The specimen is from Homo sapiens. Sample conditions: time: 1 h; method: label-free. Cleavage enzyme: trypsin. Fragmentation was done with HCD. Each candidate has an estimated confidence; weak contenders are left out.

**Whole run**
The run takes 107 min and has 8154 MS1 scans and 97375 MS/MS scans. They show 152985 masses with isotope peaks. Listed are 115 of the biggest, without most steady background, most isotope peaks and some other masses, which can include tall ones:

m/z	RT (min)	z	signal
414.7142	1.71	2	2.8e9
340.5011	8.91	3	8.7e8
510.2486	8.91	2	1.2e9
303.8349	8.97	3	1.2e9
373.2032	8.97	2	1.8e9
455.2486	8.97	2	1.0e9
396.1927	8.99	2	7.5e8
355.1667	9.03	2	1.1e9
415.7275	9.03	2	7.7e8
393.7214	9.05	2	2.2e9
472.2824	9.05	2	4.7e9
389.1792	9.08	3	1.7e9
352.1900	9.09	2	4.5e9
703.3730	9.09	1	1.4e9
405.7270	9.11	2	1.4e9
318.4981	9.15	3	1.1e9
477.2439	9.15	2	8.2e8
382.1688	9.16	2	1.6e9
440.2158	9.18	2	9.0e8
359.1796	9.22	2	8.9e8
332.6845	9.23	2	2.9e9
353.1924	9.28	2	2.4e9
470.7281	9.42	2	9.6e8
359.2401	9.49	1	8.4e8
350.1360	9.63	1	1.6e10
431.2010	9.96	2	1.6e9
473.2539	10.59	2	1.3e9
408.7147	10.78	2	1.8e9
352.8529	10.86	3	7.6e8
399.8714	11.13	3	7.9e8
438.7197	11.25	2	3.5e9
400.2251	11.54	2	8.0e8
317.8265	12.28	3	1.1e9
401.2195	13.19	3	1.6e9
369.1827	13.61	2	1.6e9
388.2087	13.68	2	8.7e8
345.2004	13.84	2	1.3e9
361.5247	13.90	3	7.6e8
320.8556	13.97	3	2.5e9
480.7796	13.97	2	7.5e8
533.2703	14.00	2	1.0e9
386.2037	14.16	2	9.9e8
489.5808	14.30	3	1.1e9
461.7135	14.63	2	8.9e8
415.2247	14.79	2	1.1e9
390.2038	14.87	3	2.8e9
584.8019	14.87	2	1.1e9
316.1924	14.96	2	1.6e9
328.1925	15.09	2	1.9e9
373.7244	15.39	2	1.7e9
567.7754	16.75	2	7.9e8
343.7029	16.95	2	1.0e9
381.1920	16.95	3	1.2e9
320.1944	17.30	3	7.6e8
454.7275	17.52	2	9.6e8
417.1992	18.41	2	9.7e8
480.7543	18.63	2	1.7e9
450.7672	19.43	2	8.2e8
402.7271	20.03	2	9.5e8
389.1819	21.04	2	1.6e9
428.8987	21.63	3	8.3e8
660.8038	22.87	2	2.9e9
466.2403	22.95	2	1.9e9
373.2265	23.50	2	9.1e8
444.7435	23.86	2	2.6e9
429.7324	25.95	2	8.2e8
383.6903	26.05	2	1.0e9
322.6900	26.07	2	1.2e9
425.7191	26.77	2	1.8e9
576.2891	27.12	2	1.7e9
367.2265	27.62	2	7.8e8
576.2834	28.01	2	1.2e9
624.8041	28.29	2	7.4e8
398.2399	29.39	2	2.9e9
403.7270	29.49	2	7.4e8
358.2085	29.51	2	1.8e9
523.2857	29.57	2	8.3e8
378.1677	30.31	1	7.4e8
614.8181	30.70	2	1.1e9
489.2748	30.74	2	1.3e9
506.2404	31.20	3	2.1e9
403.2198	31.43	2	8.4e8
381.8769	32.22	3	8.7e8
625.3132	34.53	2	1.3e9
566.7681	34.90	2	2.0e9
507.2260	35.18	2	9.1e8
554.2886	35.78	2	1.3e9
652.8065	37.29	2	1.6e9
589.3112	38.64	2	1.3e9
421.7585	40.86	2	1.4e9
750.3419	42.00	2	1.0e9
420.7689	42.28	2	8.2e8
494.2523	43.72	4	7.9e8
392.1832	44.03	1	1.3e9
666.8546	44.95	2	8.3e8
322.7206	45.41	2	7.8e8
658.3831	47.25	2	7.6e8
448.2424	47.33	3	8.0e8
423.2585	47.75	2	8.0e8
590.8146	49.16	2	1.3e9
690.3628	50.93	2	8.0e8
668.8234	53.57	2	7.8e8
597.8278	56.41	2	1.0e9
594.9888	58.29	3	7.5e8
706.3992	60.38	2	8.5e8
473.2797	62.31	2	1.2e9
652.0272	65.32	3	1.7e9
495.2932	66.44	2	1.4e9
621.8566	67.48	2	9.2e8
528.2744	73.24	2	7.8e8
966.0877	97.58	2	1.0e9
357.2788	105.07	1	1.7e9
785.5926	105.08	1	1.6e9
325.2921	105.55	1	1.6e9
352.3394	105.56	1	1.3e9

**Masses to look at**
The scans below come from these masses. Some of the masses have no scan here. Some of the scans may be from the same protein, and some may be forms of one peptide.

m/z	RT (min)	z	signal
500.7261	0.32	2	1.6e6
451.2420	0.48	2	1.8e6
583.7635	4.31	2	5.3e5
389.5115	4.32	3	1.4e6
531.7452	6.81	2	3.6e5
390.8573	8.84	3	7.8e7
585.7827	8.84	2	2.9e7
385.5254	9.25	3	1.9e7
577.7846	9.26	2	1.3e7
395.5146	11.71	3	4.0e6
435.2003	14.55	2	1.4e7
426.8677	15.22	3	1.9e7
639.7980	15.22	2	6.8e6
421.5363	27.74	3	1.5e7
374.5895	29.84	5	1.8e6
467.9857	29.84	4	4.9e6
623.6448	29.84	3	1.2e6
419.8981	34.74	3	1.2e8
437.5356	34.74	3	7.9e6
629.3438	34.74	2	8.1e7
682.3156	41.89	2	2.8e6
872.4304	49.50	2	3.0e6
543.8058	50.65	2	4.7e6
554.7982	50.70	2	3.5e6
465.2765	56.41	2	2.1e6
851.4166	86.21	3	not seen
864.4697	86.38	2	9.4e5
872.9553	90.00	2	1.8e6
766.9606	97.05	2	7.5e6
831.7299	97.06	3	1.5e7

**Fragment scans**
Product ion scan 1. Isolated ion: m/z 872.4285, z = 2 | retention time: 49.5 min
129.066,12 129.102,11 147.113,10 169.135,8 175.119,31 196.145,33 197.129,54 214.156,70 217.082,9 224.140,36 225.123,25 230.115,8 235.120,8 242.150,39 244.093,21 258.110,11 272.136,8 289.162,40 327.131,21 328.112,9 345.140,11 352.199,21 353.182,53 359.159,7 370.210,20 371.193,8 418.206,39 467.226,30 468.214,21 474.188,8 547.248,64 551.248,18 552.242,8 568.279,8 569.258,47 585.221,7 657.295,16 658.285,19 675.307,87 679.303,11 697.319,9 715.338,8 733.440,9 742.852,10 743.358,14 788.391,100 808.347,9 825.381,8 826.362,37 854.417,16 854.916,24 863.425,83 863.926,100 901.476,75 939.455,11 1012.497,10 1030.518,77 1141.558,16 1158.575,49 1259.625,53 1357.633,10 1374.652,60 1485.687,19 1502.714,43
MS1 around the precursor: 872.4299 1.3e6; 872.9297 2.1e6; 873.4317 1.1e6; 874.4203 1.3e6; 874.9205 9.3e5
Peak identities: 788.39: y(6), 863.93: prec-H2O 2+ 13C, 675.31: y(5), 863.43: prec-H2O 2+, 1030.52: y(8), 901.48: y(7), 214.16: a(2), 547.25: y(4), 1374.65: y(11), 353.18: b(3)-NH3, 1259.63: y(10), 1158.58: y(9), 569.26: b(5)-NH3, 1502.71: y(12), 289.16: y(2), 418.21: y(3), 242.15: b(2), 826.36: b(7)-NH3, 224.14: b(2)-H2O, 175.12: y(1), 467.23: b(4)-H2O, 225.12: b(2)-NH3, 244.09: int QD, 327.13: int QDT-H2O, 468.21: b(4)-NH3, 352.20: b(3)-H2O, 370.21: b(3), 658.29: y(5)-NH3, 1485.69: y(12)-NH3, 657.30: y(5)-H2O, 1141.56: y(9)-NH3, 743.36: y(12)-H2O 2+ 13C, 345.14: int QDT, 258.11: int QE, 1357.63: y(11)-NH3, 742.85: y(12)-H2O 2+, 217.08: int DT, 697.32: b(6)-NH3, 371.19: int QEL, 474.19: int DTQE, 568.28: b(5)-H2O, 230.12: int TQ, 825.38: b(7)-H2O, 272.14: y(2)-NH3, 359.16: int TQE
Call: QLQDTQELLQEENR
Conf.: 99%

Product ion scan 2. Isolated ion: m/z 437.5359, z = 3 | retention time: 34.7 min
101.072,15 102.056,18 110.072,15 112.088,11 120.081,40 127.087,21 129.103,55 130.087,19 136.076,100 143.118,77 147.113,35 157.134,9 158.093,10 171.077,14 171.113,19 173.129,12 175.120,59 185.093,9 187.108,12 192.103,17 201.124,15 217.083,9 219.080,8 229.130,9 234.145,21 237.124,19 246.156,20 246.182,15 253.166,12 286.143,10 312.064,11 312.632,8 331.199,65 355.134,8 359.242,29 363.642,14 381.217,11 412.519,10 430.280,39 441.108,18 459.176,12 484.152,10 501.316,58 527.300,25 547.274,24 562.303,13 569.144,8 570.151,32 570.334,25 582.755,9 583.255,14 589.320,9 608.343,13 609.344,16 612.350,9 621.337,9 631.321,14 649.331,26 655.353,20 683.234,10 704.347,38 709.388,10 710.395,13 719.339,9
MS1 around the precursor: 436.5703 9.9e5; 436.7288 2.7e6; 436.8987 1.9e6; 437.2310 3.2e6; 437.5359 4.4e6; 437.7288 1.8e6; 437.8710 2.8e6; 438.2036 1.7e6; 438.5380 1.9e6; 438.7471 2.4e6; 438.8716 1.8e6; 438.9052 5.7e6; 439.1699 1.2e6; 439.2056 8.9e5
Peak identities: 175.12: y(1), 501.32: y(5), 430.28: y(4), 359.24: y(3), 246.16: y(2), 102.06: E immonium, 101.07: Q immonium, 112.09: R-NH3 immonium, 158.09: y(1)-NH3, 582.76: y(10)-H2O 2+, 229.13: y(2)-NH3, 612.35: y(6)-NH3, 569.14: b(4)
Call: KEEELQAALAR plus an iron(III) ion in place of three protons (+52.911 Da), site not determined
Conf.: 90%

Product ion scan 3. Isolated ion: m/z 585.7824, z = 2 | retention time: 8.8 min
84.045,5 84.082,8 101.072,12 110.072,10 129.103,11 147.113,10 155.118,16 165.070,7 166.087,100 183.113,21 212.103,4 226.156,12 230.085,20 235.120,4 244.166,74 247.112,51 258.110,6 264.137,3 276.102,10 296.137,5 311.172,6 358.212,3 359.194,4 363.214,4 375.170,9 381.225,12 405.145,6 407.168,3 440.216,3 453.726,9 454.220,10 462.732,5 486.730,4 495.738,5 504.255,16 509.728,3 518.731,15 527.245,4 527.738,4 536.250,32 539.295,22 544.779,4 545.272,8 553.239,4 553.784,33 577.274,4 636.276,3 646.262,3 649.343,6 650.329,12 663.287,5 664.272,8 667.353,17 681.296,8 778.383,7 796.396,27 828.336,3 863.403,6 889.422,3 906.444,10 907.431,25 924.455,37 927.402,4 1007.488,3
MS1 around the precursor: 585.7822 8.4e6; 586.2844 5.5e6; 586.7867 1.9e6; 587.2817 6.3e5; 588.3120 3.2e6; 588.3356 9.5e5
Peak identities: 244.17: y(2), 247.11: b(2), 924.46: y(8), 553.78: prec-CH4SO 2+, 536.25: y(9) 2+, 796.40: y(7), 907.43: y(8)-NH3, 539.30: y(5), 183.11: b(2)-CH4SO, 667.35: y(6), 226.16: y(2)-H2O, 650.33: y(6)-NH3, 101.07: Q immonium, 381.23: y(3), 129.10: y(1)-H2O, 454.22: y(8)-NH3 2+, 147.11: y(1), 276.10: int M(ox)Q, 110.07: H immonium, 906.44: y(8)-H2O, 375.17: b(3), 453.73: y(8)-H2O 2+, 84.08: K-NH3 immonium, 778.38: y(7)-H2O, 311.17: b(3)-CH4SO, 258.11: int QE, 863.40: b(8)-CH4SO, 649.34: y(6)-H2O, 405.15: int M(ox)QE, 296.14: int GTH, 462.73: y(8) 2+, 84.05: E-H2O immonium, 577.27: prec-NH3 2+, 527.74: y(9)-NH3 2+, 363.21: y(3)-H2O, 527.25: y(9)-H2O 2+, 235.12: int HP, 927.40: b(8), 440.22: b(4)-CH4SO, 1007.49: y(9)-CH4SO
Call: VM(ox)QEQGTHPK
Conf.: 99%

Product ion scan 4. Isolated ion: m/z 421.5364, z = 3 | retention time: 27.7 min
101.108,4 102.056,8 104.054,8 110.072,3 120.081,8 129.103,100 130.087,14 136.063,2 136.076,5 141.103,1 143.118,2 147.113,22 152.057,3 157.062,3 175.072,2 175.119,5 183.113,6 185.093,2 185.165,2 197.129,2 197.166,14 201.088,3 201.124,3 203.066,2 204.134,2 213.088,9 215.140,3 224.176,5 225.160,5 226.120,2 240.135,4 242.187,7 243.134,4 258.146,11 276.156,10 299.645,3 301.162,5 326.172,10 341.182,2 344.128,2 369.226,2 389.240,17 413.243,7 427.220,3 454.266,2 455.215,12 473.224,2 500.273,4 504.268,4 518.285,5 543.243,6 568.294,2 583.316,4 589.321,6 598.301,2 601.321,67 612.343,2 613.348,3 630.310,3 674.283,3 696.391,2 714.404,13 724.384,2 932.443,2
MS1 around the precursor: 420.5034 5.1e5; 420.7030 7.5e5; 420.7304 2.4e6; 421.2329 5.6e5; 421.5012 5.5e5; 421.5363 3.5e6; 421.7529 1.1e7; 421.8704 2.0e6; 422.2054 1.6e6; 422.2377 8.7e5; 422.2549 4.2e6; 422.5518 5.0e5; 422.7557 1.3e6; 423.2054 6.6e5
Peak identities: 129.10: y(1)-H2O, 147.11: y(1), 389.24: y(3), 130.09: y(1)-NH3, 258.15: y(2)-H2O, 276.16: y(2), 102.06: E immonium, 104.05: M immonium, 543.24: b(5), 589.32: y(5), 518.29: y(4), 101.11: K immonium, 500.27: y(4)-H2O, 674.28: b(6), 203.07: b(2), 932.44: y(8), 175.07: a(2), 344.13: int PDM, 341.18: int DKP
Call: SDKPDMAEIEK
Conf.: 99%

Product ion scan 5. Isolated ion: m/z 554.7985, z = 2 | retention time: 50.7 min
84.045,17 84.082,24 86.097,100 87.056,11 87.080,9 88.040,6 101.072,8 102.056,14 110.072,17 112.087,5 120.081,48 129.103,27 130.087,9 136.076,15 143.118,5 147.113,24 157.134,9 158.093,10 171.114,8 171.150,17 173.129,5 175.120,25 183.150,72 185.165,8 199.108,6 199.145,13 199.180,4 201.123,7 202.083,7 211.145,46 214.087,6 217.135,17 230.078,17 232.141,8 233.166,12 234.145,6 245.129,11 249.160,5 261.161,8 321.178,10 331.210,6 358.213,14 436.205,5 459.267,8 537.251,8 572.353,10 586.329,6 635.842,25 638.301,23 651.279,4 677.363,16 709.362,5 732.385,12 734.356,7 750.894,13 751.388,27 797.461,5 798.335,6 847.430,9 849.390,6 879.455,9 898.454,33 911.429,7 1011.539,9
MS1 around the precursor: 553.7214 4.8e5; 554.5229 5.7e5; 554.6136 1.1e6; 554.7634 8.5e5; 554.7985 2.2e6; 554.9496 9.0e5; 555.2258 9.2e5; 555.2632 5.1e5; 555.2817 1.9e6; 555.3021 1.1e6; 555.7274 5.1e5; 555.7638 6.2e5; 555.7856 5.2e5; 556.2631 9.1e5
Peak identities: 86.10: L/I immonium, 183.15: a(2), 120.08: F immonium, 211.15: b(2), 898.45: y(8), 751.39: y(7), 129.10: y(1)-H2O, 147.11: y(1), 84.08: K-NH3 immonium, 638.30: y(6), 358.21: b(3), 233.17: int LF-CO, 321.18: y(3), 130.09: y(1)-NH3, 1011.54: y(9), 261.16: int LF, 537.25: y(5), 734.36: y(7)-NH3, 88.04: D immonium, 234.15: y(2), 436.21: y(4)
Call: PLFITTDSSK
Conf.: 99%

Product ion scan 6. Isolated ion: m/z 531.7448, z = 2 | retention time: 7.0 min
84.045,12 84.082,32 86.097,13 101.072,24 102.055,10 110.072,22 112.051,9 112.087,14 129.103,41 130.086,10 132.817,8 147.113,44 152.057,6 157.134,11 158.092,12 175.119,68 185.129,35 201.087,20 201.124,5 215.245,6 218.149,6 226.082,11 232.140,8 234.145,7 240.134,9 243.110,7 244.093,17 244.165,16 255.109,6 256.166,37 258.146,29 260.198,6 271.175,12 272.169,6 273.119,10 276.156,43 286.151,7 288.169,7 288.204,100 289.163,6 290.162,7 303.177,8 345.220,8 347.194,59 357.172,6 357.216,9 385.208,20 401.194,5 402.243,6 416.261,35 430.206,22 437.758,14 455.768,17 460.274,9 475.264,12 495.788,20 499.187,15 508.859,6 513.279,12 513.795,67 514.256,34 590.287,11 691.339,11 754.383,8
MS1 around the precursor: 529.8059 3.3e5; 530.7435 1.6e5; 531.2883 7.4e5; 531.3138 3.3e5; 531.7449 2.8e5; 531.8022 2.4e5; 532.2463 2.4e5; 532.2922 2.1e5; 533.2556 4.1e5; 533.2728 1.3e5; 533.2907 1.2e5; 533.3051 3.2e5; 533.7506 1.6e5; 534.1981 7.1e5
Peak identities: 175.12: y(1), 101.07: Q immonium, 244.09: b(2), 112.09: R-NH3 immonium, 84.05: E-H2O immonium, 475.26: y(4), 158.09: y(1)-NH3, 226.08: b(2)-H2O, 691.34: y(6), 590.29: y(5), 102.06: a(1), 303.18: y(2), 286.15: y(2)-NH3, 401.19: y(7)-H2O 2+
Call: ENQTDTAQR
Conf.: 90%

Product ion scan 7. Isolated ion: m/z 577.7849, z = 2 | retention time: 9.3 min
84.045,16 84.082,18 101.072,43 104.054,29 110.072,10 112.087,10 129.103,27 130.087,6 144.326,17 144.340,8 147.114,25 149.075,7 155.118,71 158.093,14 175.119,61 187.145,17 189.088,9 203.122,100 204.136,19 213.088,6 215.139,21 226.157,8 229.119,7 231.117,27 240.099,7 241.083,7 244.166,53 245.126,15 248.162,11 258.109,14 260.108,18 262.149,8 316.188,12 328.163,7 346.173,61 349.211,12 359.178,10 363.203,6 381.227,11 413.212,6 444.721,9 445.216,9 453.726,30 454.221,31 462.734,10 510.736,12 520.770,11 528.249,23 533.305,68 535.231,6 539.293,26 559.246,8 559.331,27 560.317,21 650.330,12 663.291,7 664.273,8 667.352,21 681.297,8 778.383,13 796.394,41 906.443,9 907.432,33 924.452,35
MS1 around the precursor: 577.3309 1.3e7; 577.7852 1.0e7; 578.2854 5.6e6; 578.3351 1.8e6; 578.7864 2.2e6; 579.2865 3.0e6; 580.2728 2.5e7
Against scan 3, the neutral mass is about 16.00 Da lighter. The peaks in common include scan 3's y(1), y(2), y(3), y(5), y(6), y(7), y(8) and y(8) 2+. Shifted by that mass, divided by the ion's charge: that scan's b(2) to 231.12, b(3) to 359.18, y(9) 2+ to 528.25.
Peak identities: 203.12: a(2), 244.17: y(2), 101.07: Q immonium, 796.39: y(7), 924.45: y(8), 907.43: y(8)-NH3, 454.22: y(8)-NH3 2+, 453.73: y(8)-H2O 2+, 104.05: M immonium, 231.12: b(2), 129.10: y(1)-H2O, 539.29: y(5), 147.11: y(1), 528.25: y(9) 2+, 667.35: y(6), 84.08: K-NH3 immonium, 260.11: int MQ, 84.05: E-H2O immonium, 258.11: int QE, 778.38: y(7)-H2O, 650.33: y(6)-NH3, 381.23: y(3), 110.07: H immonium, 462.73: y(8) 2+, 359.18: b(3), 906.44: y(8)-H2O, 226.16: y(2)-H2O, 240.10: int QE-H2O, 130.09: y(1)-NH3
Call: VMQEQGTHPK
Conf.: 99%

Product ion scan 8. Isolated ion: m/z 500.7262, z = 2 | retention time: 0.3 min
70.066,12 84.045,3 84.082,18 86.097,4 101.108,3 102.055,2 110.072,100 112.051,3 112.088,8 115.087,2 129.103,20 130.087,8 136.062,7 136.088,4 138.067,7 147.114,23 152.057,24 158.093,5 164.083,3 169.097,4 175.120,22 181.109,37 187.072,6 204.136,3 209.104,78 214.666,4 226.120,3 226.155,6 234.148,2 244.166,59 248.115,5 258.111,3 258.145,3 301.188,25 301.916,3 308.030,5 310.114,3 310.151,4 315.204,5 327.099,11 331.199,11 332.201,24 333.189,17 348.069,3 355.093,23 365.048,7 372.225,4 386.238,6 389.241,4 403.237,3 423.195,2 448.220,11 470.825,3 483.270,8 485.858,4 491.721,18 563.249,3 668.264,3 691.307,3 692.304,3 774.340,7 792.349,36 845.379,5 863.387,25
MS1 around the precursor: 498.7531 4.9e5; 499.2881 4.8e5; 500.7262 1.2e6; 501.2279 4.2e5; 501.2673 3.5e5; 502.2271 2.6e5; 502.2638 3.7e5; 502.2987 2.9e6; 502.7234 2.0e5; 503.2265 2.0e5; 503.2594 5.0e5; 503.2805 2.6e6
Peak identities: 110.07: H immonium, 209.10: b(2), 181.11: a(2), 792.35: y(7), 863.39: y(8), 175.12: y(1), 491.72: prec-H2O 2+, 333.19: y(3), 448.22: y(4), 112.09: R-NH3 immonium, 774.34: y(7)-H2O, 187.07: int DA, 158.09: y(1)-NH3, 845.38: y(8)-H2O, 310.15: b(3), 563.25: y(5), 691.31: y(6), 84.05: Q-NH3 immonium, 668.26: b(6), 423.20: y(8)-H2O 2+
Call: HATQDDASR
Conf.: 99%

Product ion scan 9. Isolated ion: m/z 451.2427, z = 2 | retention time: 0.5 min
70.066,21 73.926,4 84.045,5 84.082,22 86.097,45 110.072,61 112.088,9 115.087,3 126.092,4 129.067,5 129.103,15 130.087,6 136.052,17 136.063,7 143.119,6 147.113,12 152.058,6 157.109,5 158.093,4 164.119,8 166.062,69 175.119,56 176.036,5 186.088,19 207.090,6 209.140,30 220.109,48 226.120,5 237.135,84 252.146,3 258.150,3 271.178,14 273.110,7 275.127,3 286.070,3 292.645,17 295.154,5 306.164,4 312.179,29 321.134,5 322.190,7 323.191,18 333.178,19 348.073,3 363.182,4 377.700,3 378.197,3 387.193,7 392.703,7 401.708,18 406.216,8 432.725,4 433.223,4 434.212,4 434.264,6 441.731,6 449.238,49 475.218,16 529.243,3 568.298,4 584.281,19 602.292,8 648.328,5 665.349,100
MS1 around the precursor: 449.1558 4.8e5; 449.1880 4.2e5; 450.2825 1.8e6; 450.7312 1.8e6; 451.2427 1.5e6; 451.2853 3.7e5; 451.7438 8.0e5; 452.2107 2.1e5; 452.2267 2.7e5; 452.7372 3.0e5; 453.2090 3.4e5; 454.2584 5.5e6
Peak identities: 665.35: y(5), 237.14: b(2), 110.07: H immonium, 175.12: y(1), 209.14: a(2), 312.18: y(2), 70.07: P immonium, 333.18: y(5) 2+, 401.71: y(6) 2+, 112.09: R-NH3 immonium, 84.05: Q-NH3 immonium, 648.33: y(5)-NH3, 157.11: y(1)-H2O, 226.12: int PQ, 295.15: y(2)-NH3, 568.30: y(4), 158.09: y(1)-NH3, 363.18: int HPQ
Call: VHPQQHR
Conf.: 99%

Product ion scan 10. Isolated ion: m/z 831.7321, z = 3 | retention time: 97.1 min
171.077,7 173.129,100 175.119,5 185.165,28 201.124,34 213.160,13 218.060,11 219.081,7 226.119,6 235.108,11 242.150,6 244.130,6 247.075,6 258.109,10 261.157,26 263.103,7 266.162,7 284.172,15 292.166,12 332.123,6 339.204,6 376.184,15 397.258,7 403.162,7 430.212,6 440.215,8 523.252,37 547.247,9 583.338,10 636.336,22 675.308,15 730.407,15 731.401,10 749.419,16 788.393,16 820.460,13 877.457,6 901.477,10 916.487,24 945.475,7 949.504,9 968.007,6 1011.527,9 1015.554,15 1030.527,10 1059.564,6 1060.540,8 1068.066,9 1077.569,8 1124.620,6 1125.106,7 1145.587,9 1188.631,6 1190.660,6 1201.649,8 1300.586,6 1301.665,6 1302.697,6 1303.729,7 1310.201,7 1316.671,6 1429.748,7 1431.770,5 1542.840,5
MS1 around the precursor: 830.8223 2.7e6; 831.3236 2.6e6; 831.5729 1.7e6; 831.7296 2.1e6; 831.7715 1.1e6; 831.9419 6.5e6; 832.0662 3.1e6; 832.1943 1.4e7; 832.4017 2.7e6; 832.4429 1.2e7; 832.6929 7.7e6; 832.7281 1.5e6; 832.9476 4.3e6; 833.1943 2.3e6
Against scan 1, the neutral mass is about 749.33 Da heavier. Recurring here: that scan's y(1), y(4), y(5), y(6), y(7) and y(8).
Peak identities: 788.39: y(6), 675.31: y(5), 235.11: a(2), 901.48: y(7), 1030.53: y(8), 547.25: y(4), 403.16: b(4)-H2O, 263.10: b(2), 332.12: b(3)-H2O, 175.12: y(1)
Call: DFSALESQLQDTQELLQEENR
Conf.: 90%

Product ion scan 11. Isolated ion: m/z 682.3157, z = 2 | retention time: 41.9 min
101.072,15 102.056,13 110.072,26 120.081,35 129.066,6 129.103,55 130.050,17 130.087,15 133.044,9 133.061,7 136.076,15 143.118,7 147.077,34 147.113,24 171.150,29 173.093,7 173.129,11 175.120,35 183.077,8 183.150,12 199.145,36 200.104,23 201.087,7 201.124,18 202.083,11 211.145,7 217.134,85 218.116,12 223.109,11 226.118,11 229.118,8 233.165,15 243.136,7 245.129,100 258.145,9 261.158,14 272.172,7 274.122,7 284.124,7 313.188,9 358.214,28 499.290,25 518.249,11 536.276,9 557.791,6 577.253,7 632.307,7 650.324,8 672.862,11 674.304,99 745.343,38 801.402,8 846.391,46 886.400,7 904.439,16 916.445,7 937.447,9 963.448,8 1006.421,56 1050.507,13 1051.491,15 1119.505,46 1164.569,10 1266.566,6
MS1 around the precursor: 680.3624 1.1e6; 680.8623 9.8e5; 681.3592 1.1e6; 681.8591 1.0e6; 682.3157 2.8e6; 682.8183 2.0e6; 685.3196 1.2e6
Peak identities: 245.13: b(2), 674.30: y(6), 217.13: a(2), 1006.42: y(9), 846.39: y(8), 1119.51: y(10), 745.34: y(7), 175.12: y(1), 120.08: F immonium, 358.21: b(3), 101.07: Q immonium, 233.17: int FL-CO, 261.16: int FL, 226.12: int APG, 518.25: b(4), 133.04: C(cam) immonium, 173.09: int TA, 577.25: y(5), 274.12: int LC(cam), 1266.57: y(11)
Call: PFLC(cam)TAPGC(cam)GQR
Conf.: 99%

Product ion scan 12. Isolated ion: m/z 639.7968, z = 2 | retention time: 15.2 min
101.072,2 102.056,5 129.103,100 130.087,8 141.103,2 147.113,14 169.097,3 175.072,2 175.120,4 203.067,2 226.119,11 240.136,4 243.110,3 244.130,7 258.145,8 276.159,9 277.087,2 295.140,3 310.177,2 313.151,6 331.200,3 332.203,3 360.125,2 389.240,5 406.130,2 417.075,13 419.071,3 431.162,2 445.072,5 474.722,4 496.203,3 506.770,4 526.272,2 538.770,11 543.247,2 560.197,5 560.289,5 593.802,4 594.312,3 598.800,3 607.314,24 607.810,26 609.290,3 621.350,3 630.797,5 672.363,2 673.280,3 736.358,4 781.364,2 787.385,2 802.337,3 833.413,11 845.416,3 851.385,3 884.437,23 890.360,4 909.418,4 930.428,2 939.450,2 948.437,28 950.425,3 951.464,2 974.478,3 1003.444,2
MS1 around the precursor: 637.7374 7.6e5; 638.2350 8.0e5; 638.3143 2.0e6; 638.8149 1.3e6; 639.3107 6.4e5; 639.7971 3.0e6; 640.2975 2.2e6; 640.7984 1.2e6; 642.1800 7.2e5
Compared with scan 4, this peptide measures about 15.99 Da heavier. The peaks in common include scan 4's b(2), b(5), y(1), y(2) and y(3). Shifted by that mass: scan 4's y(8) to 948.44.
Peak identities: 129.10: y(1)-H2O, 948.44: y(8), 884.44: y(8)-CH4SO, 147.11: y(1), 538.77: y(9) 2+, 276.16: y(2), 130.09: y(1)-NH3, 258.15: y(2)-H2O, 313.15: b(3)-H2O, 389.24: y(3), 630.80: prec-H2O 2+, 102.06: E immonium, 506.77: y(9)-CH4SO 2+, 474.72: y(8) 2+, 736.36: y(6), 890.36: b(8), 851.39: y(7), 939.45: b(9)-CH4SO, 672.36: y(6)-CH4SO, 930.43: y(8)-H2O, 175.07: a(2), 1003.44: b(9), 787.39: y(7)-CH4SO, 543.25: b(5), 203.07: b(2), 431.16: int PDM(ox)A, 360.13: int PDM(ox)
Call: SDKPDM(ox)AEIEK
Conf.: 99%

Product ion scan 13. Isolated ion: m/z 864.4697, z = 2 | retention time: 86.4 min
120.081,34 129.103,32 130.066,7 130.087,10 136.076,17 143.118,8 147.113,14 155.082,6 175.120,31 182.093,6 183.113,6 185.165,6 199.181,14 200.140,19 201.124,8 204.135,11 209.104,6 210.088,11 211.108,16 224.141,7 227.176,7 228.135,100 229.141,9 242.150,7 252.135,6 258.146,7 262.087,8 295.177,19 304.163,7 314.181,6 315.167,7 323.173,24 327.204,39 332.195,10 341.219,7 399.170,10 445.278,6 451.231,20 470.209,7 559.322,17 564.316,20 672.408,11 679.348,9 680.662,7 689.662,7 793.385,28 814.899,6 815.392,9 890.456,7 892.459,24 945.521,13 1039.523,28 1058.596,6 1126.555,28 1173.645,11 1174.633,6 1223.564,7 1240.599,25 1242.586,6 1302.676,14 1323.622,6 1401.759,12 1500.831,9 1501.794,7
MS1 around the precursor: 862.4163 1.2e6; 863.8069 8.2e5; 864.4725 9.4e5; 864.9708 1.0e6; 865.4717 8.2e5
Peak identities: 228.14: b(2), 327.20: b(3), 129.10: y(1)-H2O, 1039.52: b(9)-NH3, 200.14: a(2), 559.32: y(5), 211.11: b(2)-NH3, 1302.68: y(11), 147.11: y(1), 945.52: y(8), 1401.76: y(12), 672.41: y(6), 204.14: y(2), 1173.65: y(10), 332.20: y(3), 130.09: y(1)-NH3, 229.14: b(2) 13C, 341.22: int LLN, 315.17: y(3)-NH3, 1058.60: y(9), 445.28: y(4), 314.18: y(3)-H2O
Call: VQVVEDIC(cam)LLNIQGK
Conf.: 99%

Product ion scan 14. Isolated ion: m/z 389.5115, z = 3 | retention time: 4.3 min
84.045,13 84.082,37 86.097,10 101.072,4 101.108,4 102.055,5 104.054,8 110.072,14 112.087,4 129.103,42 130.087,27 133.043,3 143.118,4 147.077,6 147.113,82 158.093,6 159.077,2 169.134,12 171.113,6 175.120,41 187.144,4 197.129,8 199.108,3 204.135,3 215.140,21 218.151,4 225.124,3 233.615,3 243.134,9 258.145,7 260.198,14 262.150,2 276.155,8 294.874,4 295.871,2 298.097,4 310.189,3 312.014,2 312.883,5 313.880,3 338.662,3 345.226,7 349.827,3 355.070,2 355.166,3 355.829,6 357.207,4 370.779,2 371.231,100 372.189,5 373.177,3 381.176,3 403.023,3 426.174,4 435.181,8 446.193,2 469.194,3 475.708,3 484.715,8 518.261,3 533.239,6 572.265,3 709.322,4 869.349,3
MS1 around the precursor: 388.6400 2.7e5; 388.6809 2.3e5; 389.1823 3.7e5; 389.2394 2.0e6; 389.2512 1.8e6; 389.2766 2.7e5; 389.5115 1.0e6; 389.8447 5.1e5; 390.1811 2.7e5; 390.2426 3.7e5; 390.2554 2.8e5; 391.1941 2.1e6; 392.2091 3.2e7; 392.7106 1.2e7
Peak identities: 147.11: y(1), 129.10: y(1)-H2O, 84.08: K-NH3 immonium, 130.09: y(1)-NH3, 110.07: H immonium, 84.05: Q-NH3 immonium, 435.18: y(6) 2+, 484.72: y(7) 2+, 355.83: y(8) 3+, 171.11: a(2), 533.24: y(8) 2+, 101.11: K immonium, 101.07: Q immonium, 709.32: y(5), 355.17: y(5) 2+, 869.35: y(6), 133.04: C(cam) immonium, 199.11: b(2), 572.27: y(4)
Call: TPVC(cam)HQC(cam)HK
Conf.: 99%

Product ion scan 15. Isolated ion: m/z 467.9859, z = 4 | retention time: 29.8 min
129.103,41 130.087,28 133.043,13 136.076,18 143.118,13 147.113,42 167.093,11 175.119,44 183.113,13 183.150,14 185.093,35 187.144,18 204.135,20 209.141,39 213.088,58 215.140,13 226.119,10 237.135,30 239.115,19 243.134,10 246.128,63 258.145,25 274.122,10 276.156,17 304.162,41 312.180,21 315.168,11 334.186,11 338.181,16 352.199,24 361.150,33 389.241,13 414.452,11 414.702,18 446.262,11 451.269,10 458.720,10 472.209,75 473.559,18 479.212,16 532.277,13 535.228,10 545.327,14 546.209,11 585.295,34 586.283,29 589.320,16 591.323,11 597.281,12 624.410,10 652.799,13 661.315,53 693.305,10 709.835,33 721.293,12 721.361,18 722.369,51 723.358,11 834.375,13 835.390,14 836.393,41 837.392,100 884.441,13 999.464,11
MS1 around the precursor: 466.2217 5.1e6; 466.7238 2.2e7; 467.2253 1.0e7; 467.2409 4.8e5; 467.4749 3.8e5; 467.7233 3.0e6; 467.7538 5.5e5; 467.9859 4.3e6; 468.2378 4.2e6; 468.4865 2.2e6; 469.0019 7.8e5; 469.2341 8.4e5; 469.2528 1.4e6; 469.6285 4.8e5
Peak identities: 472.21: y(3), 661.32: y(11) 2+, 175.12: y(1), 585.30: y(4), 709.84: y(12) 2+, 586.28: b(11) 2+, 352.20: b(3), 312.18: y(2), 414.70: y(14) 4+ 13C, 187.14: a(2), 473.56: y(12) 3+, 338.18: int THV, 652.80: y(11)-NH3 2+, 215.14: b(2), 133.04: C(cam) immonium, 884.44: y(7), 597.28: y(10) 2+, 999.46: y(8), 414.45: y(14) 4+, 334.19: b(3)-H2O, 535.23: int PQGHD, 451.27: b(4)
Call: LTHVPQGHDGELLC(cam)HR
Conf.: 99%

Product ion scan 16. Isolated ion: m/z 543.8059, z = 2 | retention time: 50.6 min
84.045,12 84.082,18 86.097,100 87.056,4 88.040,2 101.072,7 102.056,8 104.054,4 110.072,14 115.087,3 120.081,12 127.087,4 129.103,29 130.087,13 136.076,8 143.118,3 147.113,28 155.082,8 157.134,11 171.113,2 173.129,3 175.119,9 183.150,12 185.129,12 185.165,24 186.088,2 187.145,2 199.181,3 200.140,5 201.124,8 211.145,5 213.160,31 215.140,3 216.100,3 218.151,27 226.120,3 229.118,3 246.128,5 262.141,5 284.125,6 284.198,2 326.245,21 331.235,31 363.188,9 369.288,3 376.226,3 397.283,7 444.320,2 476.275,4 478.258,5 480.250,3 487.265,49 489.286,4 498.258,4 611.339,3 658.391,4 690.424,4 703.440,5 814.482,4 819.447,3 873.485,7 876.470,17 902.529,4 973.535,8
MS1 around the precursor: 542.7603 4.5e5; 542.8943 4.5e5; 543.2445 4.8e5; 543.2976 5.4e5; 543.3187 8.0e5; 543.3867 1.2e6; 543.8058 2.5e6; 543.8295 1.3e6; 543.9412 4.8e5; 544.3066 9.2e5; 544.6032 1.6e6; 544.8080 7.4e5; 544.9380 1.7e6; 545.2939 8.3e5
Peak identities: 86.10: L/I immonium, 487.27: y(9) 2+, 129.10: y(1)-H2O, 147.11: y(1), 84.08: K-NH3 immonium, 876.47: y(8), 130.09: y(1)-NH3, 183.15: a(2), 84.05: E-H2O immonium, 363.19: y(3), 102.06: E immonium, 284.13: int PGE, 211.15: b(2), 262.14: y(2), 478.26: y(9)-H2O 2+, 476.28: y(4), 498.26: b(5), 611.34: b(6), 819.45: y(7), 480.25: b(5)-H2O, 88.04: D immonium
Call: LPGETLITDK
Conf.: 99%

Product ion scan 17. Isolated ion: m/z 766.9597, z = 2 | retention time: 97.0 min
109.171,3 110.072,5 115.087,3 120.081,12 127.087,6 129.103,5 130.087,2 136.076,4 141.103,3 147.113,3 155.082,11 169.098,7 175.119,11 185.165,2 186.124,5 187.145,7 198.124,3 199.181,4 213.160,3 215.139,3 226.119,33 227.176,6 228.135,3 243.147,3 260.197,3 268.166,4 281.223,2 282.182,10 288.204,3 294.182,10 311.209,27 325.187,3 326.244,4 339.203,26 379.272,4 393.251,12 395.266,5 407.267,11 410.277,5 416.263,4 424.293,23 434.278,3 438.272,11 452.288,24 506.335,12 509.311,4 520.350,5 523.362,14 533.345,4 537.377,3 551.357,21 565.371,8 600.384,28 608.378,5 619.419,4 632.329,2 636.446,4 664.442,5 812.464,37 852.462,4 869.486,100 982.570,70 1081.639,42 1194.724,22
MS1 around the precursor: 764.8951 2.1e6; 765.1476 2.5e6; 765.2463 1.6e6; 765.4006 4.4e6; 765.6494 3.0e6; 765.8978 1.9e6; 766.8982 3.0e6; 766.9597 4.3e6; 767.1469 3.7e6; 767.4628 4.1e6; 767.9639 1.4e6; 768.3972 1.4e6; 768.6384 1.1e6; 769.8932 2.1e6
Peak identities: 869.49: y(8), 982.57: y(9), 1081.64: y(10), 812.46: y(7), 226.12: b(3), 600.38: y(5), 311.21: a(4), 339.20: b(4), 452.29: b(5), 424.29: a(5), 1194.72: y(11), 551.36: b(6), 523.36: a(6), 155.08: b(2), 175.12: y(1), 282.18: int PAL, 169.10: int PA, 227.18: int LL, 127.09: a(2), 664.44: b(7), 395.27: int PALL, 636.45: a(7), 199.18: int LL-CO, 268.17: int LGP, 852.46: y(8)-NH3, 326.24: int LLV, 533.35: b(6)-H2O, 416.26: y(3), 213.16: int LV, 198.12: a(3), 288.20: y(2), 141.10: int PA-CO, 434.28: b(5)-H2O, 185.17: int LV-CO
Call: GPALLVLGPDAIQLR
Conf.: 99%

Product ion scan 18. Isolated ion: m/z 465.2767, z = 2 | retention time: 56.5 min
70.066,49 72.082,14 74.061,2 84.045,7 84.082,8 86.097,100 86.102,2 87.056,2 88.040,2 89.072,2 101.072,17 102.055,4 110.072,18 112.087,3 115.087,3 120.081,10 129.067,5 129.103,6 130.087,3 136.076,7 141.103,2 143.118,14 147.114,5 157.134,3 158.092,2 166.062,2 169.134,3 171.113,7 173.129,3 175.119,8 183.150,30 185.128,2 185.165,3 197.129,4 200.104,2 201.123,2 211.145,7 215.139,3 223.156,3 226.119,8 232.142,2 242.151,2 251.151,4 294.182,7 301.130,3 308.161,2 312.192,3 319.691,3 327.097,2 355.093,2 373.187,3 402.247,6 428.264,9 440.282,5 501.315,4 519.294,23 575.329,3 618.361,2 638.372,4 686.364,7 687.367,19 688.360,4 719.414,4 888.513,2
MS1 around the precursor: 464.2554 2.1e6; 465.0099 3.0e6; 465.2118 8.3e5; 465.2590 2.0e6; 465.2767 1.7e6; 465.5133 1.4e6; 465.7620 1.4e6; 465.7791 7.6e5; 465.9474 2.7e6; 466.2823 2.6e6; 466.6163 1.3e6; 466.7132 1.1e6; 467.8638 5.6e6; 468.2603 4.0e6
Peak identities: 86.10: L/I immonium, 70.07: P immonium, 183.15: a(2), 519.29: y(4), 101.07: Q immonium, 72.08: V immonium, 120.08: F immonium, 84.08: K-NH3 immonium, 226.12: int PQ, 294.18: y(2), 84.05: Q-NH3 immonium, 211.15: b(2), 129.10: y(1)-H2O, 147.11: y(1), 719.41: y(6), 197.13: int VP, 130.09: y(1)-NH3, 373.19: int PQF, 173.13: int TV-CO, 312.19: b(3), 215.14: int IT, 169.13: int VP-CO, 74.06: T immonium, 618.36: y(5), 201.12: int TV
Call: PITVPQFK
Conf.: 55%

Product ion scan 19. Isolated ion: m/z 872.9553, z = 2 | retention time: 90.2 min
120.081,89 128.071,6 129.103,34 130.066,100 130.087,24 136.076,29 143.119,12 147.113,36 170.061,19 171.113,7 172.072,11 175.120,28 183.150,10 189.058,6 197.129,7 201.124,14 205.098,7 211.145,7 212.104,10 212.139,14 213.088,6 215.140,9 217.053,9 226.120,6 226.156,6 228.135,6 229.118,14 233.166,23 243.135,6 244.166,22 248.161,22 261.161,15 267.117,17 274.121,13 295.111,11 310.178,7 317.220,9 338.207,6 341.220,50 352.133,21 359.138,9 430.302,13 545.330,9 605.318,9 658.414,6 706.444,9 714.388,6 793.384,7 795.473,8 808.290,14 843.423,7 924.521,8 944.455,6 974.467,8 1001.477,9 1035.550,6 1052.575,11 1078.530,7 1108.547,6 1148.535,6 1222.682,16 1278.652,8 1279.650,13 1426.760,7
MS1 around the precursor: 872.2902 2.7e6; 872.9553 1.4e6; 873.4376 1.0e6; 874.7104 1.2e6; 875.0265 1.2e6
Peak identities: 120.08: F immonium, 147.11: y(1), 129.10: y(1)-H2O, 130.09: y(1)-NH3, 1222.68: y(11), 430.30: y(4), 1052.58: y(9), 172.07: b(2), 359.14: b(4)-NH3, 545.33: y(5), 317.22: y(3), 795.47: y(7), 924.52: y(8), 1426.76: y(13), 1035.55: y(9)-NH3, 658.41: y(6)
Call: GNFGFGIQEHIDLGIK
Conf.: 99%

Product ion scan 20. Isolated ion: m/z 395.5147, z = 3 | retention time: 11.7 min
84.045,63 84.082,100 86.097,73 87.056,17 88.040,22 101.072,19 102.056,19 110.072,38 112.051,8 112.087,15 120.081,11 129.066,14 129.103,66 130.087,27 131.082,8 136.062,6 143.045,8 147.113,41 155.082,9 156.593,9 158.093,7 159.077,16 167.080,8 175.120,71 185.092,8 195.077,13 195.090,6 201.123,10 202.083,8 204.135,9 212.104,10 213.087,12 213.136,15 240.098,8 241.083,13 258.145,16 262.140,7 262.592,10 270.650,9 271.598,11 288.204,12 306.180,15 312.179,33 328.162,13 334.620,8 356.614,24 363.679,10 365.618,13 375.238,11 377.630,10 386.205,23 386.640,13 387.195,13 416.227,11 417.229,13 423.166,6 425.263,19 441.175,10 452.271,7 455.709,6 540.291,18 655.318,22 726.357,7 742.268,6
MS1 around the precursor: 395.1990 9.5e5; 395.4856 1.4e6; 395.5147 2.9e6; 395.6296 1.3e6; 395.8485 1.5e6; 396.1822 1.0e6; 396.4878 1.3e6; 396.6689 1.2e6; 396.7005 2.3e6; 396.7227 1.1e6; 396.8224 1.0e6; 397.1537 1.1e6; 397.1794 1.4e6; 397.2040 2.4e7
Peak identities: 86.10: L/I immonium, 175.12: y(1), 84.05: E-H2O immonium, 110.07: H immonium, 312.18: y(2), 88.04: D immonium, 655.32: y(5), 101.07: a(1), 425.26: y(3), 102.06: E immonium, 540.29: y(4), 87.06: N immonium, 112.09: R-NH3 immonium, 213.14: y(3) 2+, 241.08: b(2)-NH3, 328.16: y(5) 2+, 441.18: b(4)-H2O, 363.68: y(6) 2+, 156.59: y(2) 2+, 270.65: y(4) 2+, 240.10: b(2)-H2O, 158.09: y(1)-NH3, 726.36: y(6), 742.27: b(7)-H2O, 455.71: y(8)-NH3 2+
Call: QENSADDLHR
Conf.: 99%

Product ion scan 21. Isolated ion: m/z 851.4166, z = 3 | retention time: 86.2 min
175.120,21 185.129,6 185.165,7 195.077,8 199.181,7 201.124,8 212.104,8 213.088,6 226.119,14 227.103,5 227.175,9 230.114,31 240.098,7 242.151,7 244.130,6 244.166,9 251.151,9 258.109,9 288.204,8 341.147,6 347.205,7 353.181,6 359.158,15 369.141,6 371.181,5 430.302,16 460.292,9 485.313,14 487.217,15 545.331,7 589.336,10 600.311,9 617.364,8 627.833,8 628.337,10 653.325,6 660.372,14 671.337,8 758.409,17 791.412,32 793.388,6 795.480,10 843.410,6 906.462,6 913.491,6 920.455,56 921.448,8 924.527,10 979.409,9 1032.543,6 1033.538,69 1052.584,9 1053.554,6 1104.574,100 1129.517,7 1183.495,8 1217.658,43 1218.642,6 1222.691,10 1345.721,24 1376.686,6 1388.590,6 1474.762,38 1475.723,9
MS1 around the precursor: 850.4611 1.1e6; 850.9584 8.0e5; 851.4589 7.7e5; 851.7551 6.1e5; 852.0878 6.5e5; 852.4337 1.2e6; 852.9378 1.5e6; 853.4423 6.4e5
Against scan 19, the neutral mass is about 807.33 Da heavier. Recurring here: that scan's y(4), y(5), y(7), y(8), y(9) and y(11). Shifted by that mass: that scan's b(2) to 979.41 (b(9) here).
Peak identities: 430.30: y(4), 226.12: b(2)-H2O, 795.48: y(7), 1222.69: y(11), 924.53: y(8), 979.41: b(9), 1052.58: y(9), 1183.50: b(11), 545.33: y(5), 244.13: b(2), 341.15: b(3)-NH3, 227.10: b(2)-NH3
Call: KN(deam)NFSDTGNFGFGIQEHIDLGIK
Conf.: 70%
Other candidates: KNN(deam)FSDTGNFGFGIQEHIDLGIK (confidence 15%)

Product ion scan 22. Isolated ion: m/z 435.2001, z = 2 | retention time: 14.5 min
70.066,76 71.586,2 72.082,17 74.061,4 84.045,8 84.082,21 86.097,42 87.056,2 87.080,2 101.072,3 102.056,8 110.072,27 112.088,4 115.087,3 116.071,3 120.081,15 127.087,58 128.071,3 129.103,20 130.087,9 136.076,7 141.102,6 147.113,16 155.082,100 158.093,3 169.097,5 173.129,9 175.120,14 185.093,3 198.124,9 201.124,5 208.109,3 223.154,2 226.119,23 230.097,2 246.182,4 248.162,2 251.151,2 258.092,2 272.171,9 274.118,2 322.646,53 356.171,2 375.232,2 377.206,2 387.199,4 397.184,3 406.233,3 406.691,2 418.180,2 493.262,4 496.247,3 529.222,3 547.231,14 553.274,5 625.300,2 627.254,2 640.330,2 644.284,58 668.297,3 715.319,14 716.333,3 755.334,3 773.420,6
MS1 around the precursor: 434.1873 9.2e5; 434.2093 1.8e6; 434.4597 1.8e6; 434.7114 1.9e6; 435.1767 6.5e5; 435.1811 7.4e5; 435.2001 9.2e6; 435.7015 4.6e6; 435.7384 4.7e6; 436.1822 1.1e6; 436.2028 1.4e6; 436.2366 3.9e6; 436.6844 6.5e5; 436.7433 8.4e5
Peak identities: 155.08: b(2), 70.07: P immonium, 127.09: a(2), 644.28: y(5), 322.65: y(5) 2+, 226.12: b(3), 547.23: y(4), 715.32: y(6), 272.17: y(2), 198.12: a(3), 141.10: int PA-CO, 169.10: int PA, 112.09: R-NH3 immonium, 387.20: y(3), 116.07: y(1), 529.22: y(4)-H2O, 208.11: b(3)-H2O, 627.25: y(5)-NH3, 258.09: int PC(cam), 406.69: y(7) 2+, 274.12: y(4) 2+, 230.10: int PC(cam)-CO
Call: GPAPC(cam)DRP
Conf.: 99%

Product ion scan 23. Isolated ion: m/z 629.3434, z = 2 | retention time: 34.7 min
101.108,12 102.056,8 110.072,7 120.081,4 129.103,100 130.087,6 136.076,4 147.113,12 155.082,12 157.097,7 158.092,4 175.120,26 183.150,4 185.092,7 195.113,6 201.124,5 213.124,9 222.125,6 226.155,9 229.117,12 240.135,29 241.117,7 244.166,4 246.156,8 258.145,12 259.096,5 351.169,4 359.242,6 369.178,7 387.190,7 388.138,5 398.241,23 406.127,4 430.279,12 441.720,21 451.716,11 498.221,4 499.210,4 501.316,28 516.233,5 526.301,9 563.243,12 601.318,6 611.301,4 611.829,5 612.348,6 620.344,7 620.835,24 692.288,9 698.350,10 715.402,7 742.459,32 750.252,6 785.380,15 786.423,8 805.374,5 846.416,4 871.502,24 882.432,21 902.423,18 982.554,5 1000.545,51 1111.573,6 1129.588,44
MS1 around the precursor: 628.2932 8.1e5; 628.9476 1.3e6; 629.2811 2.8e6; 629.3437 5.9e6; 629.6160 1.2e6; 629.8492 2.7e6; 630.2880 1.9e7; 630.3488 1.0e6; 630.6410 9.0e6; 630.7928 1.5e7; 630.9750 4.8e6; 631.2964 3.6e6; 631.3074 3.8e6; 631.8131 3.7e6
Compared with scan 2, the neutral mass is about 52.91 Da lighter. Recurring here: that scan's y(1), y(2), y(3), y(4) and y(5). Shifted by that mass: that scan's b(4) to 516.23.
Peak identities: 1000.55: y(9), 1129.59: y(10), 742.46: y(7), 240.14: b(2)-H2O, 501.32: y(5), 175.12: y(1), 620.84: prec-NH3 2+, 871.50: y(8), 101.11: a(1), 430.28: y(4), 258.15: b(2), 102.06: E immonium, 246.16: y(2), 369.18: b(3)-H2O, 387.19: b(3), 241.12: b(2)-NH3, 620.34: prec-H2O 2+, 359.24: y(3), 1111.57: y(10)-H2O, 612.35: y(6)-NH3, 388.14: int EEE, 259.10: int EE, 516.23: b(4), 611.30: b(5)-H2O, 498.22: b(4)-H2O, 499.21: b(4)-NH3, 158.09: y(1)-NH3
Call: KEEELQAALAR
Conf.: 99%
Further peaks fit a co-eluting peptide: IDEPLEGSEDR (2+), giving 229.12: b(2), 563.24: y(5), 692.29: y(6), 805.37: y(7), 902.42: y(8)

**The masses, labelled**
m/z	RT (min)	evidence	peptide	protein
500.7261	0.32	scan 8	HATQDDASR	EMILIN2
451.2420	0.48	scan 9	VHPQQHR	NEDD4
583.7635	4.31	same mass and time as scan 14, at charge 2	TPVC(cam)HQC(cam)HK	PDLIM7
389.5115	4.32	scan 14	TPVC(cam)HQC(cam)HK	PDLIM7
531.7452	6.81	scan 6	ENQTDTAQR	MIS18BP1
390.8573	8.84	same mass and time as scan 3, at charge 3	VM(ox)QEQGTHPK	MYH9
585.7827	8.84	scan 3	VM(ox)QEQGTHPK	MYH9
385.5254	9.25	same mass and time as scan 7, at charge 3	VMQEQGTHPK	MYH9
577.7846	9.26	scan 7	VMQEQGTHPK	MYH9
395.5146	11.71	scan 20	QENSADDLHR	DOP1B
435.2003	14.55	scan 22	GPAPC(cam)DRP	DOK3
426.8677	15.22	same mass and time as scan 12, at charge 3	SDKPDM(ox)AEIEK	TMSB4X
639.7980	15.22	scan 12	SDKPDM(ox)AEIEK	TMSB4X
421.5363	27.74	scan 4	SDKPDMAEIEK	TMSB4X
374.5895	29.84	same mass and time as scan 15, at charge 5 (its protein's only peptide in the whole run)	LTHVPQGHDGELLC(cam)HR	MAN2B2 (rests on one peptide)
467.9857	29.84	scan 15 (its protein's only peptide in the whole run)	LTHVPQGHDGELLC(cam)HR	MAN2B2 (rests on one peptide)
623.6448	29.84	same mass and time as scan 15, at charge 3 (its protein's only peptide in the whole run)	LTHVPQGHDGELLC(cam)HR	MAN2B2 (rests on one peptide)
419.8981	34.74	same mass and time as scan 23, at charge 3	KEEELQAALAR	MYH9 (or a close relative)
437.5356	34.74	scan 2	KEEELQAALAR plus an iron(III) ion in place of three protons (+52.911 Da), site not determined	MYH9 (or a close relative)
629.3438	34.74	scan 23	KEEELQAALAR	MYH9 (or a close relative)
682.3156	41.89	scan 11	PFLC(cam)TAPGC(cam)GQR	ATF2
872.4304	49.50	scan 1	QLQDTQELLQEENR	MYH9
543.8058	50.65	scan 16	LPGETLITDK	MTM1
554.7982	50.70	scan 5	PLFITTDSSK	KDM3B
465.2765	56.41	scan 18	PITVPQFK (uncertain)	DOP1B, if the peptide is right
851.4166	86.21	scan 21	KN(deam)NFSDTGNFGFGIQEHIDLGIK (site uncertain)	RPL11
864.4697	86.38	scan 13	VQVVEDIC(cam)LLNIQGK	EMILIN2
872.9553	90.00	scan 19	GNFGFGIQEHIDLGIK	RPL11
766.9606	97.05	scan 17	GPALLVLGPDAIQLR	DOK3
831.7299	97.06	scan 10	DFSALESQLQDTQELLQEENR	MYH9

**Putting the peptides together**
- Scans 1, 2, 3, 7, 10 and 23: 4 peptides of Myosin-9 (MYH9, P35579). These scans cover residues 546-555, 1081-1091 and 1302-1322 of its 1960 residues. 1 of the peptides could also come from a close relative.
- Scans 8 and 13: 2 peptides of EMILIN-2 (EMILIN2, Q9BXX0). These scans cover residues 214-222 and 546-560 of its 1053 residues.
- Scans 17 and 22: 2 peptides of Docking protein 3 (DOK3, Q7L591). These scans cover residues 234-248 and 489-496 of its 496 residues.
- Scans 19 and 21: 2 peptides of Large ribosomal subunit protein uL5 (RPL11, P62913). These scans cover residues 96-118 of its 178 residues.